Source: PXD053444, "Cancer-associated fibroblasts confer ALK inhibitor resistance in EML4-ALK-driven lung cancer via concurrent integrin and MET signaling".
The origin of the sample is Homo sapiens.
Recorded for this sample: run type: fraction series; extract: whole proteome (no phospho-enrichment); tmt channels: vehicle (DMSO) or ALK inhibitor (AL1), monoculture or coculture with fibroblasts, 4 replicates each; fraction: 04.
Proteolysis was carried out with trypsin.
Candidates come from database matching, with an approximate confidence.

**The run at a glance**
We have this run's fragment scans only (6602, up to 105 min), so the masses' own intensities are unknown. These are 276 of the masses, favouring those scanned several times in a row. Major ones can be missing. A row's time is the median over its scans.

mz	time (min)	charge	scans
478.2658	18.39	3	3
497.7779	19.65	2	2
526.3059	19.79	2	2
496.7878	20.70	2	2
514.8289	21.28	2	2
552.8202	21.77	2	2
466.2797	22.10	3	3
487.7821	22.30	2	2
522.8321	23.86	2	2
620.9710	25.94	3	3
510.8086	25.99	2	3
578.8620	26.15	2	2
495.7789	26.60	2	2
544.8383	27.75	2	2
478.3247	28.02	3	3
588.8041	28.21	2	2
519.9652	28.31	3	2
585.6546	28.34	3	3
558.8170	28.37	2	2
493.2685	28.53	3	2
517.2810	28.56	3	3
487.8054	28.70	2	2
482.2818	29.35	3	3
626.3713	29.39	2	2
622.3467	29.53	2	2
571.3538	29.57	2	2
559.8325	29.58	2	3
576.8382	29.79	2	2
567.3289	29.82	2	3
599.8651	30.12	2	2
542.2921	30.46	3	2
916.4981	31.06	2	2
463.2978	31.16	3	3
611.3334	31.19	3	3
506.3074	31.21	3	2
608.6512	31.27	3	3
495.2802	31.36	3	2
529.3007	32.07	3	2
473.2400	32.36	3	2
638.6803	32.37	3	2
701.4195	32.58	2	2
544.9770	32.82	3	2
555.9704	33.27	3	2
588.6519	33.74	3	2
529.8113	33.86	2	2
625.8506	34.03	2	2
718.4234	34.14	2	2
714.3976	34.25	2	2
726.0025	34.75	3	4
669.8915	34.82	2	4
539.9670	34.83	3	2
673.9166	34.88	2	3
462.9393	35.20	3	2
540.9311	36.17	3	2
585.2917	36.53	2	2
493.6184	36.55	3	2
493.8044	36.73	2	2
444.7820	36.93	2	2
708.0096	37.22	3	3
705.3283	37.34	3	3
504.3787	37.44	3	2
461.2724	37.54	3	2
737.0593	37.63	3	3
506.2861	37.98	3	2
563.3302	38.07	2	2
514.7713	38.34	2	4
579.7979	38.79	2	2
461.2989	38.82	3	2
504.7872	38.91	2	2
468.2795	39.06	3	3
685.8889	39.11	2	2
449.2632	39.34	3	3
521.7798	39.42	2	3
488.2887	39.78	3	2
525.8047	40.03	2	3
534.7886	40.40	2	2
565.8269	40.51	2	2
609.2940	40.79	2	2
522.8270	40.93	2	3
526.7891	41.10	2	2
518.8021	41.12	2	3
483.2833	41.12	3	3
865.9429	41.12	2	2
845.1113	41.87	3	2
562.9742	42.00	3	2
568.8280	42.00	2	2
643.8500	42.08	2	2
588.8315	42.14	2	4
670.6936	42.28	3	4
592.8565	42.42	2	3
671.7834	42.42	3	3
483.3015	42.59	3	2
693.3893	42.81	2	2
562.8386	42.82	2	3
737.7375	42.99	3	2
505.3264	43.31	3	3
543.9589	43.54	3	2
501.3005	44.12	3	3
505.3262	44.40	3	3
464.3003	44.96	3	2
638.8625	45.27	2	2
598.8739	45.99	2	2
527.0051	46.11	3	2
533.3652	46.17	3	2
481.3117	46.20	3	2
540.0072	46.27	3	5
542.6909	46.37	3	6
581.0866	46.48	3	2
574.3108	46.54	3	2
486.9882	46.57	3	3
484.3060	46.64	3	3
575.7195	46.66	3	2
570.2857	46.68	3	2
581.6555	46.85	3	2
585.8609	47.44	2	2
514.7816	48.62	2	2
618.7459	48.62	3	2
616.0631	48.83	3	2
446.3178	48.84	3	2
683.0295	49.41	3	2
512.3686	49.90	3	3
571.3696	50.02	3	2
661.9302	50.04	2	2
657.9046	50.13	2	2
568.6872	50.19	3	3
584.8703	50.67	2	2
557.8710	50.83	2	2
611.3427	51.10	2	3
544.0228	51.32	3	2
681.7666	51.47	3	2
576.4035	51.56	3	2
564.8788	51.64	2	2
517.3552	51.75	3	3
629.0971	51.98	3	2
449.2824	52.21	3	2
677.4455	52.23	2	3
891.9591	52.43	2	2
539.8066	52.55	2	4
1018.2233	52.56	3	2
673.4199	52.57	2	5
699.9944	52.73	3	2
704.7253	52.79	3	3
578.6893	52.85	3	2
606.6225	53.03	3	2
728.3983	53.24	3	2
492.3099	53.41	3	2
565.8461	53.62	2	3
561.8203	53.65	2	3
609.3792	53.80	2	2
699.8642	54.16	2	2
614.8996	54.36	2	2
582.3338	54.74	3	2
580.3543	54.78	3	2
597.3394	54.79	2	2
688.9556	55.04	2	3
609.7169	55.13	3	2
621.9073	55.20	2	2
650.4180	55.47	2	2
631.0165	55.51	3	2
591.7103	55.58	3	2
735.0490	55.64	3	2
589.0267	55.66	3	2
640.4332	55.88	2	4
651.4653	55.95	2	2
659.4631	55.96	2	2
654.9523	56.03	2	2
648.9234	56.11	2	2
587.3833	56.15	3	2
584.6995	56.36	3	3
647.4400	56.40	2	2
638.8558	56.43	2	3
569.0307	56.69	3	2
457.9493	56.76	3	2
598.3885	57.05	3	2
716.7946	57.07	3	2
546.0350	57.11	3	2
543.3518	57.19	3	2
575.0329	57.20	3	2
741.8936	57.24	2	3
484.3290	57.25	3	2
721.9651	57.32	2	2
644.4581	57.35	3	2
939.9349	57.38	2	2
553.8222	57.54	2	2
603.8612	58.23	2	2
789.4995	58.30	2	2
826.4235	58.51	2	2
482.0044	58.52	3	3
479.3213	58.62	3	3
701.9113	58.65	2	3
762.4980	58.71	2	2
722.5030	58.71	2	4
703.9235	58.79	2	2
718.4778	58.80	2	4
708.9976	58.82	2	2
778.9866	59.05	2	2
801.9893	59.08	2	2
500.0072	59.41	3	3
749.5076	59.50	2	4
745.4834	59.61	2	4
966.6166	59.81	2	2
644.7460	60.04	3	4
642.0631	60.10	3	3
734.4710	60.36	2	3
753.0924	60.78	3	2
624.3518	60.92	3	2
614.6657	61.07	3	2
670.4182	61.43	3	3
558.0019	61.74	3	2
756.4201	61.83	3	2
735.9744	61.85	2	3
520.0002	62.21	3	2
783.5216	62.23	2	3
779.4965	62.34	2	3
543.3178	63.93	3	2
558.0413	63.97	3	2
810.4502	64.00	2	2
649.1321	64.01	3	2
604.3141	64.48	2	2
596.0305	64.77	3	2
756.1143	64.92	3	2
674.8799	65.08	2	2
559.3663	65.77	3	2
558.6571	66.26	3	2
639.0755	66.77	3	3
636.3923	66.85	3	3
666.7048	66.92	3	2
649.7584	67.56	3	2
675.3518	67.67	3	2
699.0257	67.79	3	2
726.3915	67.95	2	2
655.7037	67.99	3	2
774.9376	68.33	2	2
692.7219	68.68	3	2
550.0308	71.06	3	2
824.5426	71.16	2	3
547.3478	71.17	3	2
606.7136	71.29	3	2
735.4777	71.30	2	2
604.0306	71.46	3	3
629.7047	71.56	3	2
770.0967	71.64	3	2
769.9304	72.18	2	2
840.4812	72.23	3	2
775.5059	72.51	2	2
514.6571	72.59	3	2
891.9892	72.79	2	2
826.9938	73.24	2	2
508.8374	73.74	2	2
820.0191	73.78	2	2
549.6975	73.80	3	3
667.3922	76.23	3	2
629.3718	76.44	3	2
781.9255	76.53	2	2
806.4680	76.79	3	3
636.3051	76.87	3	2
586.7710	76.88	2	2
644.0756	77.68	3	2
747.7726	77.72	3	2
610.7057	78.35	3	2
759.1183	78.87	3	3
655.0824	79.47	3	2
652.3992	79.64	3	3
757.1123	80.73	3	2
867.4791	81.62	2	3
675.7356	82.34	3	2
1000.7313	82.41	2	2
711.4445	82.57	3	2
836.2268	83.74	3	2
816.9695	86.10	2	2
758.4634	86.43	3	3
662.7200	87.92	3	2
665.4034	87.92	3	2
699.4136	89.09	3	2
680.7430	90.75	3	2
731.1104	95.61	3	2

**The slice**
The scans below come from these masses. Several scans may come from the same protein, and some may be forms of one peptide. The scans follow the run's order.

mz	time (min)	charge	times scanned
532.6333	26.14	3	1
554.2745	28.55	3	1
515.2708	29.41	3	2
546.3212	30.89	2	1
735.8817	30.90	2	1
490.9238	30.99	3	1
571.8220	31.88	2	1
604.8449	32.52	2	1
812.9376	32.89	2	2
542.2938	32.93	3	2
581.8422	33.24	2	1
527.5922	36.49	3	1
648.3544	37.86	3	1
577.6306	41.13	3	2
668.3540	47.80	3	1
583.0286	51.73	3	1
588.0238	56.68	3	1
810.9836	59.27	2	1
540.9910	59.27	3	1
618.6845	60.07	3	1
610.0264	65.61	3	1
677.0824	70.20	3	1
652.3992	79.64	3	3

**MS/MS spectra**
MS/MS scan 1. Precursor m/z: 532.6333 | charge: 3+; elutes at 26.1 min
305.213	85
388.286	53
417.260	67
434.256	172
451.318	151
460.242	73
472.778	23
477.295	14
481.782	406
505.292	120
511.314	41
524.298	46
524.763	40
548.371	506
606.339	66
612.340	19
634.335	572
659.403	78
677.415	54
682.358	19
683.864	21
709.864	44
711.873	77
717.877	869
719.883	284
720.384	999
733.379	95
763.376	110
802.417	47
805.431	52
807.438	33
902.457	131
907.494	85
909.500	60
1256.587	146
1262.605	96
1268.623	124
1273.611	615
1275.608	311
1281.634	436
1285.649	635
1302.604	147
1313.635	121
ID: [+304.2071]-EAEEREPK[+304.2071]
Chance of being right: 99%
Ion assignments: 305.213 = whole tag, 417.260 = y4^2, 434.256 = b1, 451.318 = y1, 460.242 = b5^2, 472.778 = y5-H2O^2, 477.295 = a2, 481.782 = y5^2, 505.292 = b2, 524.763 = b6^2, 548.371 = y2, 606.339 = a3, 634.335 = b3, 659.403 = y3-H2O, 677.415 = y3, 763.376 = b4, 902.457 = b5-NH3

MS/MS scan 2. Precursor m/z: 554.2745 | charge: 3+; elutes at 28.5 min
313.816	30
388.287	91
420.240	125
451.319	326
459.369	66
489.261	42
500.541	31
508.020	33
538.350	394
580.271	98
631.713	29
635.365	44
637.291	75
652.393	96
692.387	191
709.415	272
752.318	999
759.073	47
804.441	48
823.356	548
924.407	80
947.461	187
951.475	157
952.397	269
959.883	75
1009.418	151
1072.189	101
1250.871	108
ID: [+304.2071]-DC[+57.0215]GDAEGNSK[+304.2071]
Chance of being right: 99%
Ion assignments: 420.240 = b1, 451.319 = y1, 538.350 = y2, 580.271 = b2, 635.365 = y3-NH3, 637.291 = b3, 652.393 = y3, 692.387 = y4-NH3, 709.415 = y4, 752.318 = b4, 823.356 = b5, 924.407 = a6, 952.397 = b6, 1009.418 = b7

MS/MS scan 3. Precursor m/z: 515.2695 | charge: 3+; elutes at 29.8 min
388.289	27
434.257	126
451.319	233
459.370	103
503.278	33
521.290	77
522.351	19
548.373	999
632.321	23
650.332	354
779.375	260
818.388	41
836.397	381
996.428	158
ID: [+304.2071]-ESEEGC[+57.0215]PK[+304.2071]
Chance of being right: 99%
Ion assignments: 434.257 = b1, 451.319 = y1, 503.278 = b2-H2O, 521.290 = b2, 548.373 = y2, 632.321 = b3-H2O, 650.332 = b3, 779.375 = b4, 818.388 = b5-H2O, 836.397 = b5, 996.428 = b6

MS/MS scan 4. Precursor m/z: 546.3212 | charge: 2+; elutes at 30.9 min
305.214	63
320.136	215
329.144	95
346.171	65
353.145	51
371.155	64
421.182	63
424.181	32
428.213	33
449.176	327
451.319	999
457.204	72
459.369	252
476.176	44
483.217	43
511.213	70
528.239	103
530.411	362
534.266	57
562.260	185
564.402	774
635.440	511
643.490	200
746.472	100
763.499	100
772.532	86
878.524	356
ID: NVDQAIK[+304.2071]
Chance of being right: 99%
Ion assignments: 305.214 = whole tag, 329.144 = b3, 428.213 = int(DQAI), 451.319 = y1, 457.204 = b4, 511.213 = b5-NH3, 528.239 = b5, 564.402 = y2, 635.440 = y3, 746.472 = y4-NH3, 763.499 = y4, 878.524 = y5

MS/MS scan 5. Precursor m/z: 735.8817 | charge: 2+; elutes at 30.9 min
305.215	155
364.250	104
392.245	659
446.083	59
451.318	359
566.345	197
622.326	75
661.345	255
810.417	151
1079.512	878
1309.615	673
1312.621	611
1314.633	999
ID: [+304.2071]-SPGDEDDK[+304.2071]
Chance of being right: 98%
Ion assignments: 305.215 = whole tag, 364.250 = a1, 392.245 = b1, 451.318 = y1, 566.345 = y2, 661.345 = b4, 810.417 = y4, 1079.512 = y7

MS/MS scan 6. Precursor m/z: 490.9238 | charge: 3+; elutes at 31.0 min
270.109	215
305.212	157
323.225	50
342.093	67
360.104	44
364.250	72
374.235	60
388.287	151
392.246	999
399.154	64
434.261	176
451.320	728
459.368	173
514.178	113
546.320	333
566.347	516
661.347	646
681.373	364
The same neutral mass as scan 5, in a different charge state and at about the same time. Shared peaks include that scan's b1, b4, y1 and y2.
ID: [+304.2071]-SPGDEDDK[+304.2071]
Chance of being right: 99%
Ion assignments: 270.109 = int(PGD), 305.212 = whole tag, 342.093 = int(DED-H2O), 360.104 = int(DED), 364.250 = a1, 392.246 = b1, 399.154 = int(PGDE), 451.320 = y1, 514.178 = int(PGDED), 546.320 = b3, 566.347 = y2, 661.347 = b4, 681.373 = y3

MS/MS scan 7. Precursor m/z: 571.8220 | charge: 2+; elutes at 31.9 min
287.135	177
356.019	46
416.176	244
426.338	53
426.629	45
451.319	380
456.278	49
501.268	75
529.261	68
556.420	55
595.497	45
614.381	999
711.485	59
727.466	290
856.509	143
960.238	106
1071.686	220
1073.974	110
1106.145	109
ID: TGQEIYK[+304.2071]
Chance of being right: 98%
Ion assignments: 287.135 = b3, 416.176 = b4, 451.319 = y1, 501.268 = a5, 529.261 = b5, 614.381 = y2, 727.466 = y3, 856.509 = y4

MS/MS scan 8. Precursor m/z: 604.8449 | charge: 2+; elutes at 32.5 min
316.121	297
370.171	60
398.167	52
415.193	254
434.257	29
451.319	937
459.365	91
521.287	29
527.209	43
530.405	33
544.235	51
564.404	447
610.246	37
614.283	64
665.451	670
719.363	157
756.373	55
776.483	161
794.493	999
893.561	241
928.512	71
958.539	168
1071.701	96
ID: NSNVETLK[+304.2071]
Chance of being right: 99%
Ion assignments: 316.121 = b3, 398.167 = b4-NH3, 415.193 = b4, 451.319 = y1, 527.209 = b5-NH3, 544.235 = b5, 564.404 = y2, 665.451 = y3, 776.483 = y4-H2O, 794.493 = y4, 893.561 = y5

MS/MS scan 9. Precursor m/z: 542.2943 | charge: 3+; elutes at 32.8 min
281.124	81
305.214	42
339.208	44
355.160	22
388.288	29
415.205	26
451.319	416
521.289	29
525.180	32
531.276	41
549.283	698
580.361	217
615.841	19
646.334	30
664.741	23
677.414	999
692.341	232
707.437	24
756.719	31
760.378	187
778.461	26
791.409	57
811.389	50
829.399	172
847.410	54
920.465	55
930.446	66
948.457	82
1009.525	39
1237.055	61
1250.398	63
ID: [+304.2071]-DEPNSTPEK[+304.2071]
Chance of being right: 99%
Ion assignments: 305.214 = whole tag, 339.208 = y3^2, 451.319 = y1, 521.289 = a2, 531.276 = b2-H2O, 549.283 = b2, 580.361 = y2, 646.334 = b3, 677.414 = y3, 760.378 = b4, 778.461 = y4, 829.399 = b5-H2O, 847.410 = b5, 920.465 = a6, 930.446 = b6-H2O, 948.457 = b6

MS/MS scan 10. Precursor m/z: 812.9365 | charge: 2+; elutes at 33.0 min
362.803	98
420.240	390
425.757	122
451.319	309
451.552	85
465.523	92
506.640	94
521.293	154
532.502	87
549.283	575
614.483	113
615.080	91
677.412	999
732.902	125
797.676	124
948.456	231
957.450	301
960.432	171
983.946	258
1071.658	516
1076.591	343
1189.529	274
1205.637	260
The same neutral mass as scan 9, in a different charge state and at about the same time. The peaks in common include scan 9's b2, b6, y1 and y3.
ID: [+304.2071]-DEPNSTPEK[+304.2071]
Chance of being right: 95%
Ion assignments: 420.240 = b1, 451.319 = y1, 521.293 = a2, 549.283 = b2, 677.412 = y3, 948.456 = b6, 1076.591 = y7, 1205.637 = y8

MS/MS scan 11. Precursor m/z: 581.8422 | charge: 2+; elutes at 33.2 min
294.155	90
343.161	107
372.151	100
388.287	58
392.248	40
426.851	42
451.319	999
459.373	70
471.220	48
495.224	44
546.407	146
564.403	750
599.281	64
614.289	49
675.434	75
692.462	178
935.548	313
ID: not identified

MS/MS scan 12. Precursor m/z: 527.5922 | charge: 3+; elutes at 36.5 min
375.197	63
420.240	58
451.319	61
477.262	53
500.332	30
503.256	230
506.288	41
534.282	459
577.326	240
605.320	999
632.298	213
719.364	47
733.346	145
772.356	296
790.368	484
ID: [+304.2071]-DGGAWGTEQREA
Chance of being right: 99%
Ion assignments: 375.197 = y3, 420.240 = b1, 477.262 = b2, 503.256 = y4, 506.288 = a3, 534.282 = b3, 577.326 = a4, 605.320 = b4, 632.298 = y5, 733.346 = y6, 772.356 = y7-H2O, 790.368 = y7

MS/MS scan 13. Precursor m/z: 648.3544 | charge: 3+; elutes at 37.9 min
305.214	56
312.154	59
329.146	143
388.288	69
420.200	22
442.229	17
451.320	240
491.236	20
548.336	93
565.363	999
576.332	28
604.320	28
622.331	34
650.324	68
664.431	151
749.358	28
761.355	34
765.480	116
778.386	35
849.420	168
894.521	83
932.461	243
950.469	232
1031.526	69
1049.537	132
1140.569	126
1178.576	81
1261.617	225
ID: NDVLAHQATVETVNK[+304.2071]
Chance of being right: 99%
Ion assignments: 305.214 = whole tag, 329.146 = b3, 442.229 = b4, 451.320 = y1, 548.336 = y2-NH3, 565.363 = y2, 622.331 = a6, 650.324 = b6, 664.431 = y3, 761.355 = b7-NH3, 765.480 = y4, 778.386 = b7, 849.420 = b8, 894.521 = y5, 932.461 = b9-H2O, 950.469 = b9, 1031.526 = b10-H2O, 1049.537 = b10, 1178.576 = b11, 1261.617 = b12-H2O

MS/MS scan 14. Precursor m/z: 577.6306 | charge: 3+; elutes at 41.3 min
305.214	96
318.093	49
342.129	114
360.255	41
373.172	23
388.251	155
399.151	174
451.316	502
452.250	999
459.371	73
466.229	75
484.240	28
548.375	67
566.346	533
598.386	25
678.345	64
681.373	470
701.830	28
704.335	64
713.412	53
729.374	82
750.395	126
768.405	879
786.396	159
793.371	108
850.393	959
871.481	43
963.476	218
ID: [+304.2071]-M[+15.9949]PEDGLSDDK[+304.2071]
Chance of being right: 99%
Ion assignments: 305.214 = whole tag, 318.093 = int(SDD), 342.129 = int(PED), 373.172 = int(DGLS), 399.151 = int(PEDG), 451.316 = y1, 452.250 = b1, 566.346 = y2, 678.345 = b3, 681.373 = y3, 729.374 = b4-CH4SO, 750.395 = y4-H2O, 768.405 = y4, 786.396 = b5-CH4SO, 793.371 = b4, 850.393 = b5, 963.476 = b6

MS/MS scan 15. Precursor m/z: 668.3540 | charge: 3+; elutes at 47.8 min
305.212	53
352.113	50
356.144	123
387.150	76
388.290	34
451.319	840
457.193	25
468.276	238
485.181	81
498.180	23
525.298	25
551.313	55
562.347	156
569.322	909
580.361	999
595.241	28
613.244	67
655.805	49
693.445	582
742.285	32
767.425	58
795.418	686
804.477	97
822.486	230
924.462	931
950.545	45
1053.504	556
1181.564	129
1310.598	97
ID: [+304.2071]-YTPEEEQELEK[+304.2071]
Chance of being right: 99%
Ion assignments: 305.212 = whole tag, 356.144 = int(PEE), 387.150 = int(EEQ), 451.319 = y1, 457.193 = int(TPEE), 468.276 = b1, 551.313 = b2-H2O, 562.347 = y2-H2O, 569.322 = b2, 580.361 = y2, 613.244 = int(PEEEQ), 693.445 = y3, 742.285 = int(PEEEQE), 767.425 = a4, 795.418 = b4, 804.477 = y4-H2O, 822.486 = y4, 924.462 = b5, 950.545 = y5, 1053.504 = b6, 1181.564 = b7, 1310.598 = b8

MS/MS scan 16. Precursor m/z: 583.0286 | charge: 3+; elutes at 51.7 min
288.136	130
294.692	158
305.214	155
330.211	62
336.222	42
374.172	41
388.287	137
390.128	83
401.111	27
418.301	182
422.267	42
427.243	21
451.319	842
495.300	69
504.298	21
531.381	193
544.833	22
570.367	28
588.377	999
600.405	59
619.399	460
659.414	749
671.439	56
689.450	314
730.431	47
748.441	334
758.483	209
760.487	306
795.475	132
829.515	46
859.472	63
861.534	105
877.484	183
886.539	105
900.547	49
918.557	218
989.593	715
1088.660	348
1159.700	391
ID: no confident match

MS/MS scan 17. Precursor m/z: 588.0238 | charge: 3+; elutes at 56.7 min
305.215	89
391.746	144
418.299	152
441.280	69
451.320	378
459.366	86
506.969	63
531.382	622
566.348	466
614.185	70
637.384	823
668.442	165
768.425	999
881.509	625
ID: [+304.2071]-LLHNVLMADK[+304.2071]
Chance of being right: 99%
Ion assignments: 305.215 = whole tag, 391.746 = b4^2, 418.299 = b1, 441.280 = b5^2, 451.320 = y1, 531.382 = b2, 566.348 = y2, 637.384 = y3, 668.442 = b3, 768.425 = y4, 881.509 = y5

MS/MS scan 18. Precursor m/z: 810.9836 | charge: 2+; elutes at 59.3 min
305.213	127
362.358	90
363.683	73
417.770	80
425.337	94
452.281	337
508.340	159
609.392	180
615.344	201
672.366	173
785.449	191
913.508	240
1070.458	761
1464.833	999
ID: [+304.2071]-FYGLQVTGK[+304.2071]
Chance of being right: 99%
Ion assignments: 305.213 = whole tag, 452.281 = b1, 508.340 = y2, 609.392 = y3, 615.344 = b2, 672.366 = b3, 785.449 = b4, 913.508 = b5

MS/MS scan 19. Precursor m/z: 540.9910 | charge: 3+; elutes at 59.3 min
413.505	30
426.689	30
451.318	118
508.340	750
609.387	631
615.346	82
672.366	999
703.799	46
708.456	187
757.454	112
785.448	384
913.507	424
Same neutral mass as scan 18, at another charge and at about the same time. Shared peaks include that scan's b2, b3, b4, b5, y2 and y3.
ID: [+304.2071]-FYGLQVTGK[+304.2071]
Chance of being right: 99%
Ion assignments: 451.318 = y1, 508.340 = y2, 609.387 = y3, 615.346 = b2, 672.366 = b3, 708.456 = y4, 757.454 = a4, 785.448 = b4, 913.507 = b5

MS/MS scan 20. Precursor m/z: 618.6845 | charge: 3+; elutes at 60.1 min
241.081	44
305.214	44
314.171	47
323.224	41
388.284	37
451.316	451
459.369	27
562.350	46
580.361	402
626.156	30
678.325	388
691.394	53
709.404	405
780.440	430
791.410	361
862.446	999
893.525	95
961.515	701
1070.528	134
ID: [+304.2071]-EEDIAVLAEEK[+304.2071]
Chance of being right: 99%
Ion assignments: 305.214 = whole tag, 314.171 = int(LAE), 451.316 = y1, 562.350 = y2-H2O, 580.361 = y2, 678.325 = b3, 691.394 = y3-H2O, 709.404 = y3, 780.440 = y4, 791.410 = b4, 862.446 = b5, 893.525 = y5, 961.515 = b6

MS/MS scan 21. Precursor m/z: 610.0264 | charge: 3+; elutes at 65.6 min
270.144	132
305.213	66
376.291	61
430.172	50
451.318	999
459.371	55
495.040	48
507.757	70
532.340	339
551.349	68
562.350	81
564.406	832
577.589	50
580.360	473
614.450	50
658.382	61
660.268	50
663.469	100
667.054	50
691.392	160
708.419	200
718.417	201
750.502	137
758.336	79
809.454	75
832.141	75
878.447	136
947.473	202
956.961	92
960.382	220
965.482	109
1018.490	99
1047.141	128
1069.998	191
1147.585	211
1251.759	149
ID: [+304.2071]-VQWC[+57.0215]SLSVIK[+304.2071]
Chance of being right: 99%
Ion assignments: 305.213 = whole tag, 376.291 = a1, 451.318 = y1, 532.340 = b2, 564.406 = y2, 663.469 = y3, 718.417 = b3, 750.502 = y4, 878.447 = b4, 947.473 = b5-H2O, 965.482 = b5, 1147.585 = b7-H2O

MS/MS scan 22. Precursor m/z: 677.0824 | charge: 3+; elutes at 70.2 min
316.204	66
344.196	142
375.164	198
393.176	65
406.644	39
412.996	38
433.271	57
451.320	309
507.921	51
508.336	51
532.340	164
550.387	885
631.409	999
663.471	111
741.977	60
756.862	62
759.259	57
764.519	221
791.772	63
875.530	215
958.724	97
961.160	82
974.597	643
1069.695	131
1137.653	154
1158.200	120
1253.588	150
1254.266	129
ID: [+304.2071]-QVVPFVYQTIVK[+304.2071]
Chance of being right: 99%
Ion assignments: 344.196 = int(VPF), 375.164 = int(YQT-H2O), 393.176 = int(YQT), 433.271 = b1, 451.320 = y1, 532.340 = b2, 550.387 = y2, 631.409 = b3, 663.471 = y3, 764.519 = y4, 875.530 = b5, 974.597 = b6, 1137.653 = b7

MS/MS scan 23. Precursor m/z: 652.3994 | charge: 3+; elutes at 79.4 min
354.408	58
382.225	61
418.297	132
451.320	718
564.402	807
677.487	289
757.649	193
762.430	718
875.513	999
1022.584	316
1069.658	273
ID: [+304.2071]-ITQDIFQQLLK[+304.2071]
Chance of being right: 99%
Ion assignments: 418.297 = b1, 451.320 = y1, 564.402 = y2, 677.487 = y3, 762.430 = b4, 875.513 = b5, 1022.584 = b6

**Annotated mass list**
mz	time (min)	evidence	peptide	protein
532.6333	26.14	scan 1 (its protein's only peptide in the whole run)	[+304.2071]-EAEEREPK[+304.2071]	GLG1 (rests on one peptide)
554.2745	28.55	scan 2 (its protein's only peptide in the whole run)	[+304.2071]-DC[+57.0215]GDAEGNSK[+304.2071]	RNMT (rests on one peptide)
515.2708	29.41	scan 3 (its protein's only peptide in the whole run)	[+304.2071]-ESEEGC[+57.0215]PK[+304.2071]	HTATSF1 (rests on one peptide)
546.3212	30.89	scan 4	NVDQAIK[+304.2071]	MACF1
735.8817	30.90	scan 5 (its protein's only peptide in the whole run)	[+304.2071]-SPGDEDDK[+304.2071]	HDGFL3 (rests on one peptide)
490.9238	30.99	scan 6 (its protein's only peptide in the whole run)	[+304.2071]-SPGDEDDK[+304.2071]	HDGFL3 (rests on one peptide)
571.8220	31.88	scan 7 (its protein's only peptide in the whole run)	TGQEIYK[+304.2071]	RABGEF1 (rests on one peptide)
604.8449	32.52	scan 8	NSNVETLK[+304.2071]	RAD50
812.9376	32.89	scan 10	[+304.2071]-DEPNSTPEK[+304.2071]	RSL1D1
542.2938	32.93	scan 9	[+304.2071]-DEPNSTPEK[+304.2071]	RSL1D1
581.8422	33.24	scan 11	unknown	-
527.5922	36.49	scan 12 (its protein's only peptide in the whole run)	[+304.2071]-DGGAWGTEQREA	LGALS1 (rests on one peptide)
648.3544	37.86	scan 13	NDVLAHQATVETVNK[+304.2071]	MACF1
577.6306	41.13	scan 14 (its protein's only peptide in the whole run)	[+304.2071]-M[+15.9949]PEDGLSDDK[+304.2071]	CALD1 (rests on one peptide)
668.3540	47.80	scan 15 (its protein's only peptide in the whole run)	[+304.2071]-YTPEEEQELEK[+304.2071]	ITPRID2 (rests on one peptide)
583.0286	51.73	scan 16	unknown	-
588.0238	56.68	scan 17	[+304.2071]-LLHNVLMADK[+304.2071]	MACF1
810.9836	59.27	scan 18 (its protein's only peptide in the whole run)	[+304.2071]-FYGLQVTGK[+304.2071]	MMP14 (rests on one peptide)
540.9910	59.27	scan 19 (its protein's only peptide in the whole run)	[+304.2071]-FYGLQVTGK[+304.2071]	MMP14 (rests on one peptide)
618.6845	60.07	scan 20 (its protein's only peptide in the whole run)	[+304.2071]-EEDIAVLAEEK[+304.2071]	WDR48 (rests on one peptide)
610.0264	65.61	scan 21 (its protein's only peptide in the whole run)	[+304.2071]-VQWC[+57.0215]SLSVIK[+304.2071]	MYO6 (rests on one peptide)
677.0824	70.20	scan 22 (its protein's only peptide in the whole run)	[+304.2071]-QVVPFVYQTIVK[+304.2071]	XRN1 (rests on one peptide)
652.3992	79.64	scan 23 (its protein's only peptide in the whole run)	[+304.2071]-ITQDIFQQLLK[+304.2071]	MARS1 (rests on one peptide)

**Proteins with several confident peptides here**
- Scans 4, 13 and 17: 3 peptides of Microtubule-actin cross-linking factor 1, isoforms 1/2/3/4/5 (MACF1, Q9UPN3). These scans cover residues 2364-2373, 5509-5515 and 6271-6285 of its 7388 residues.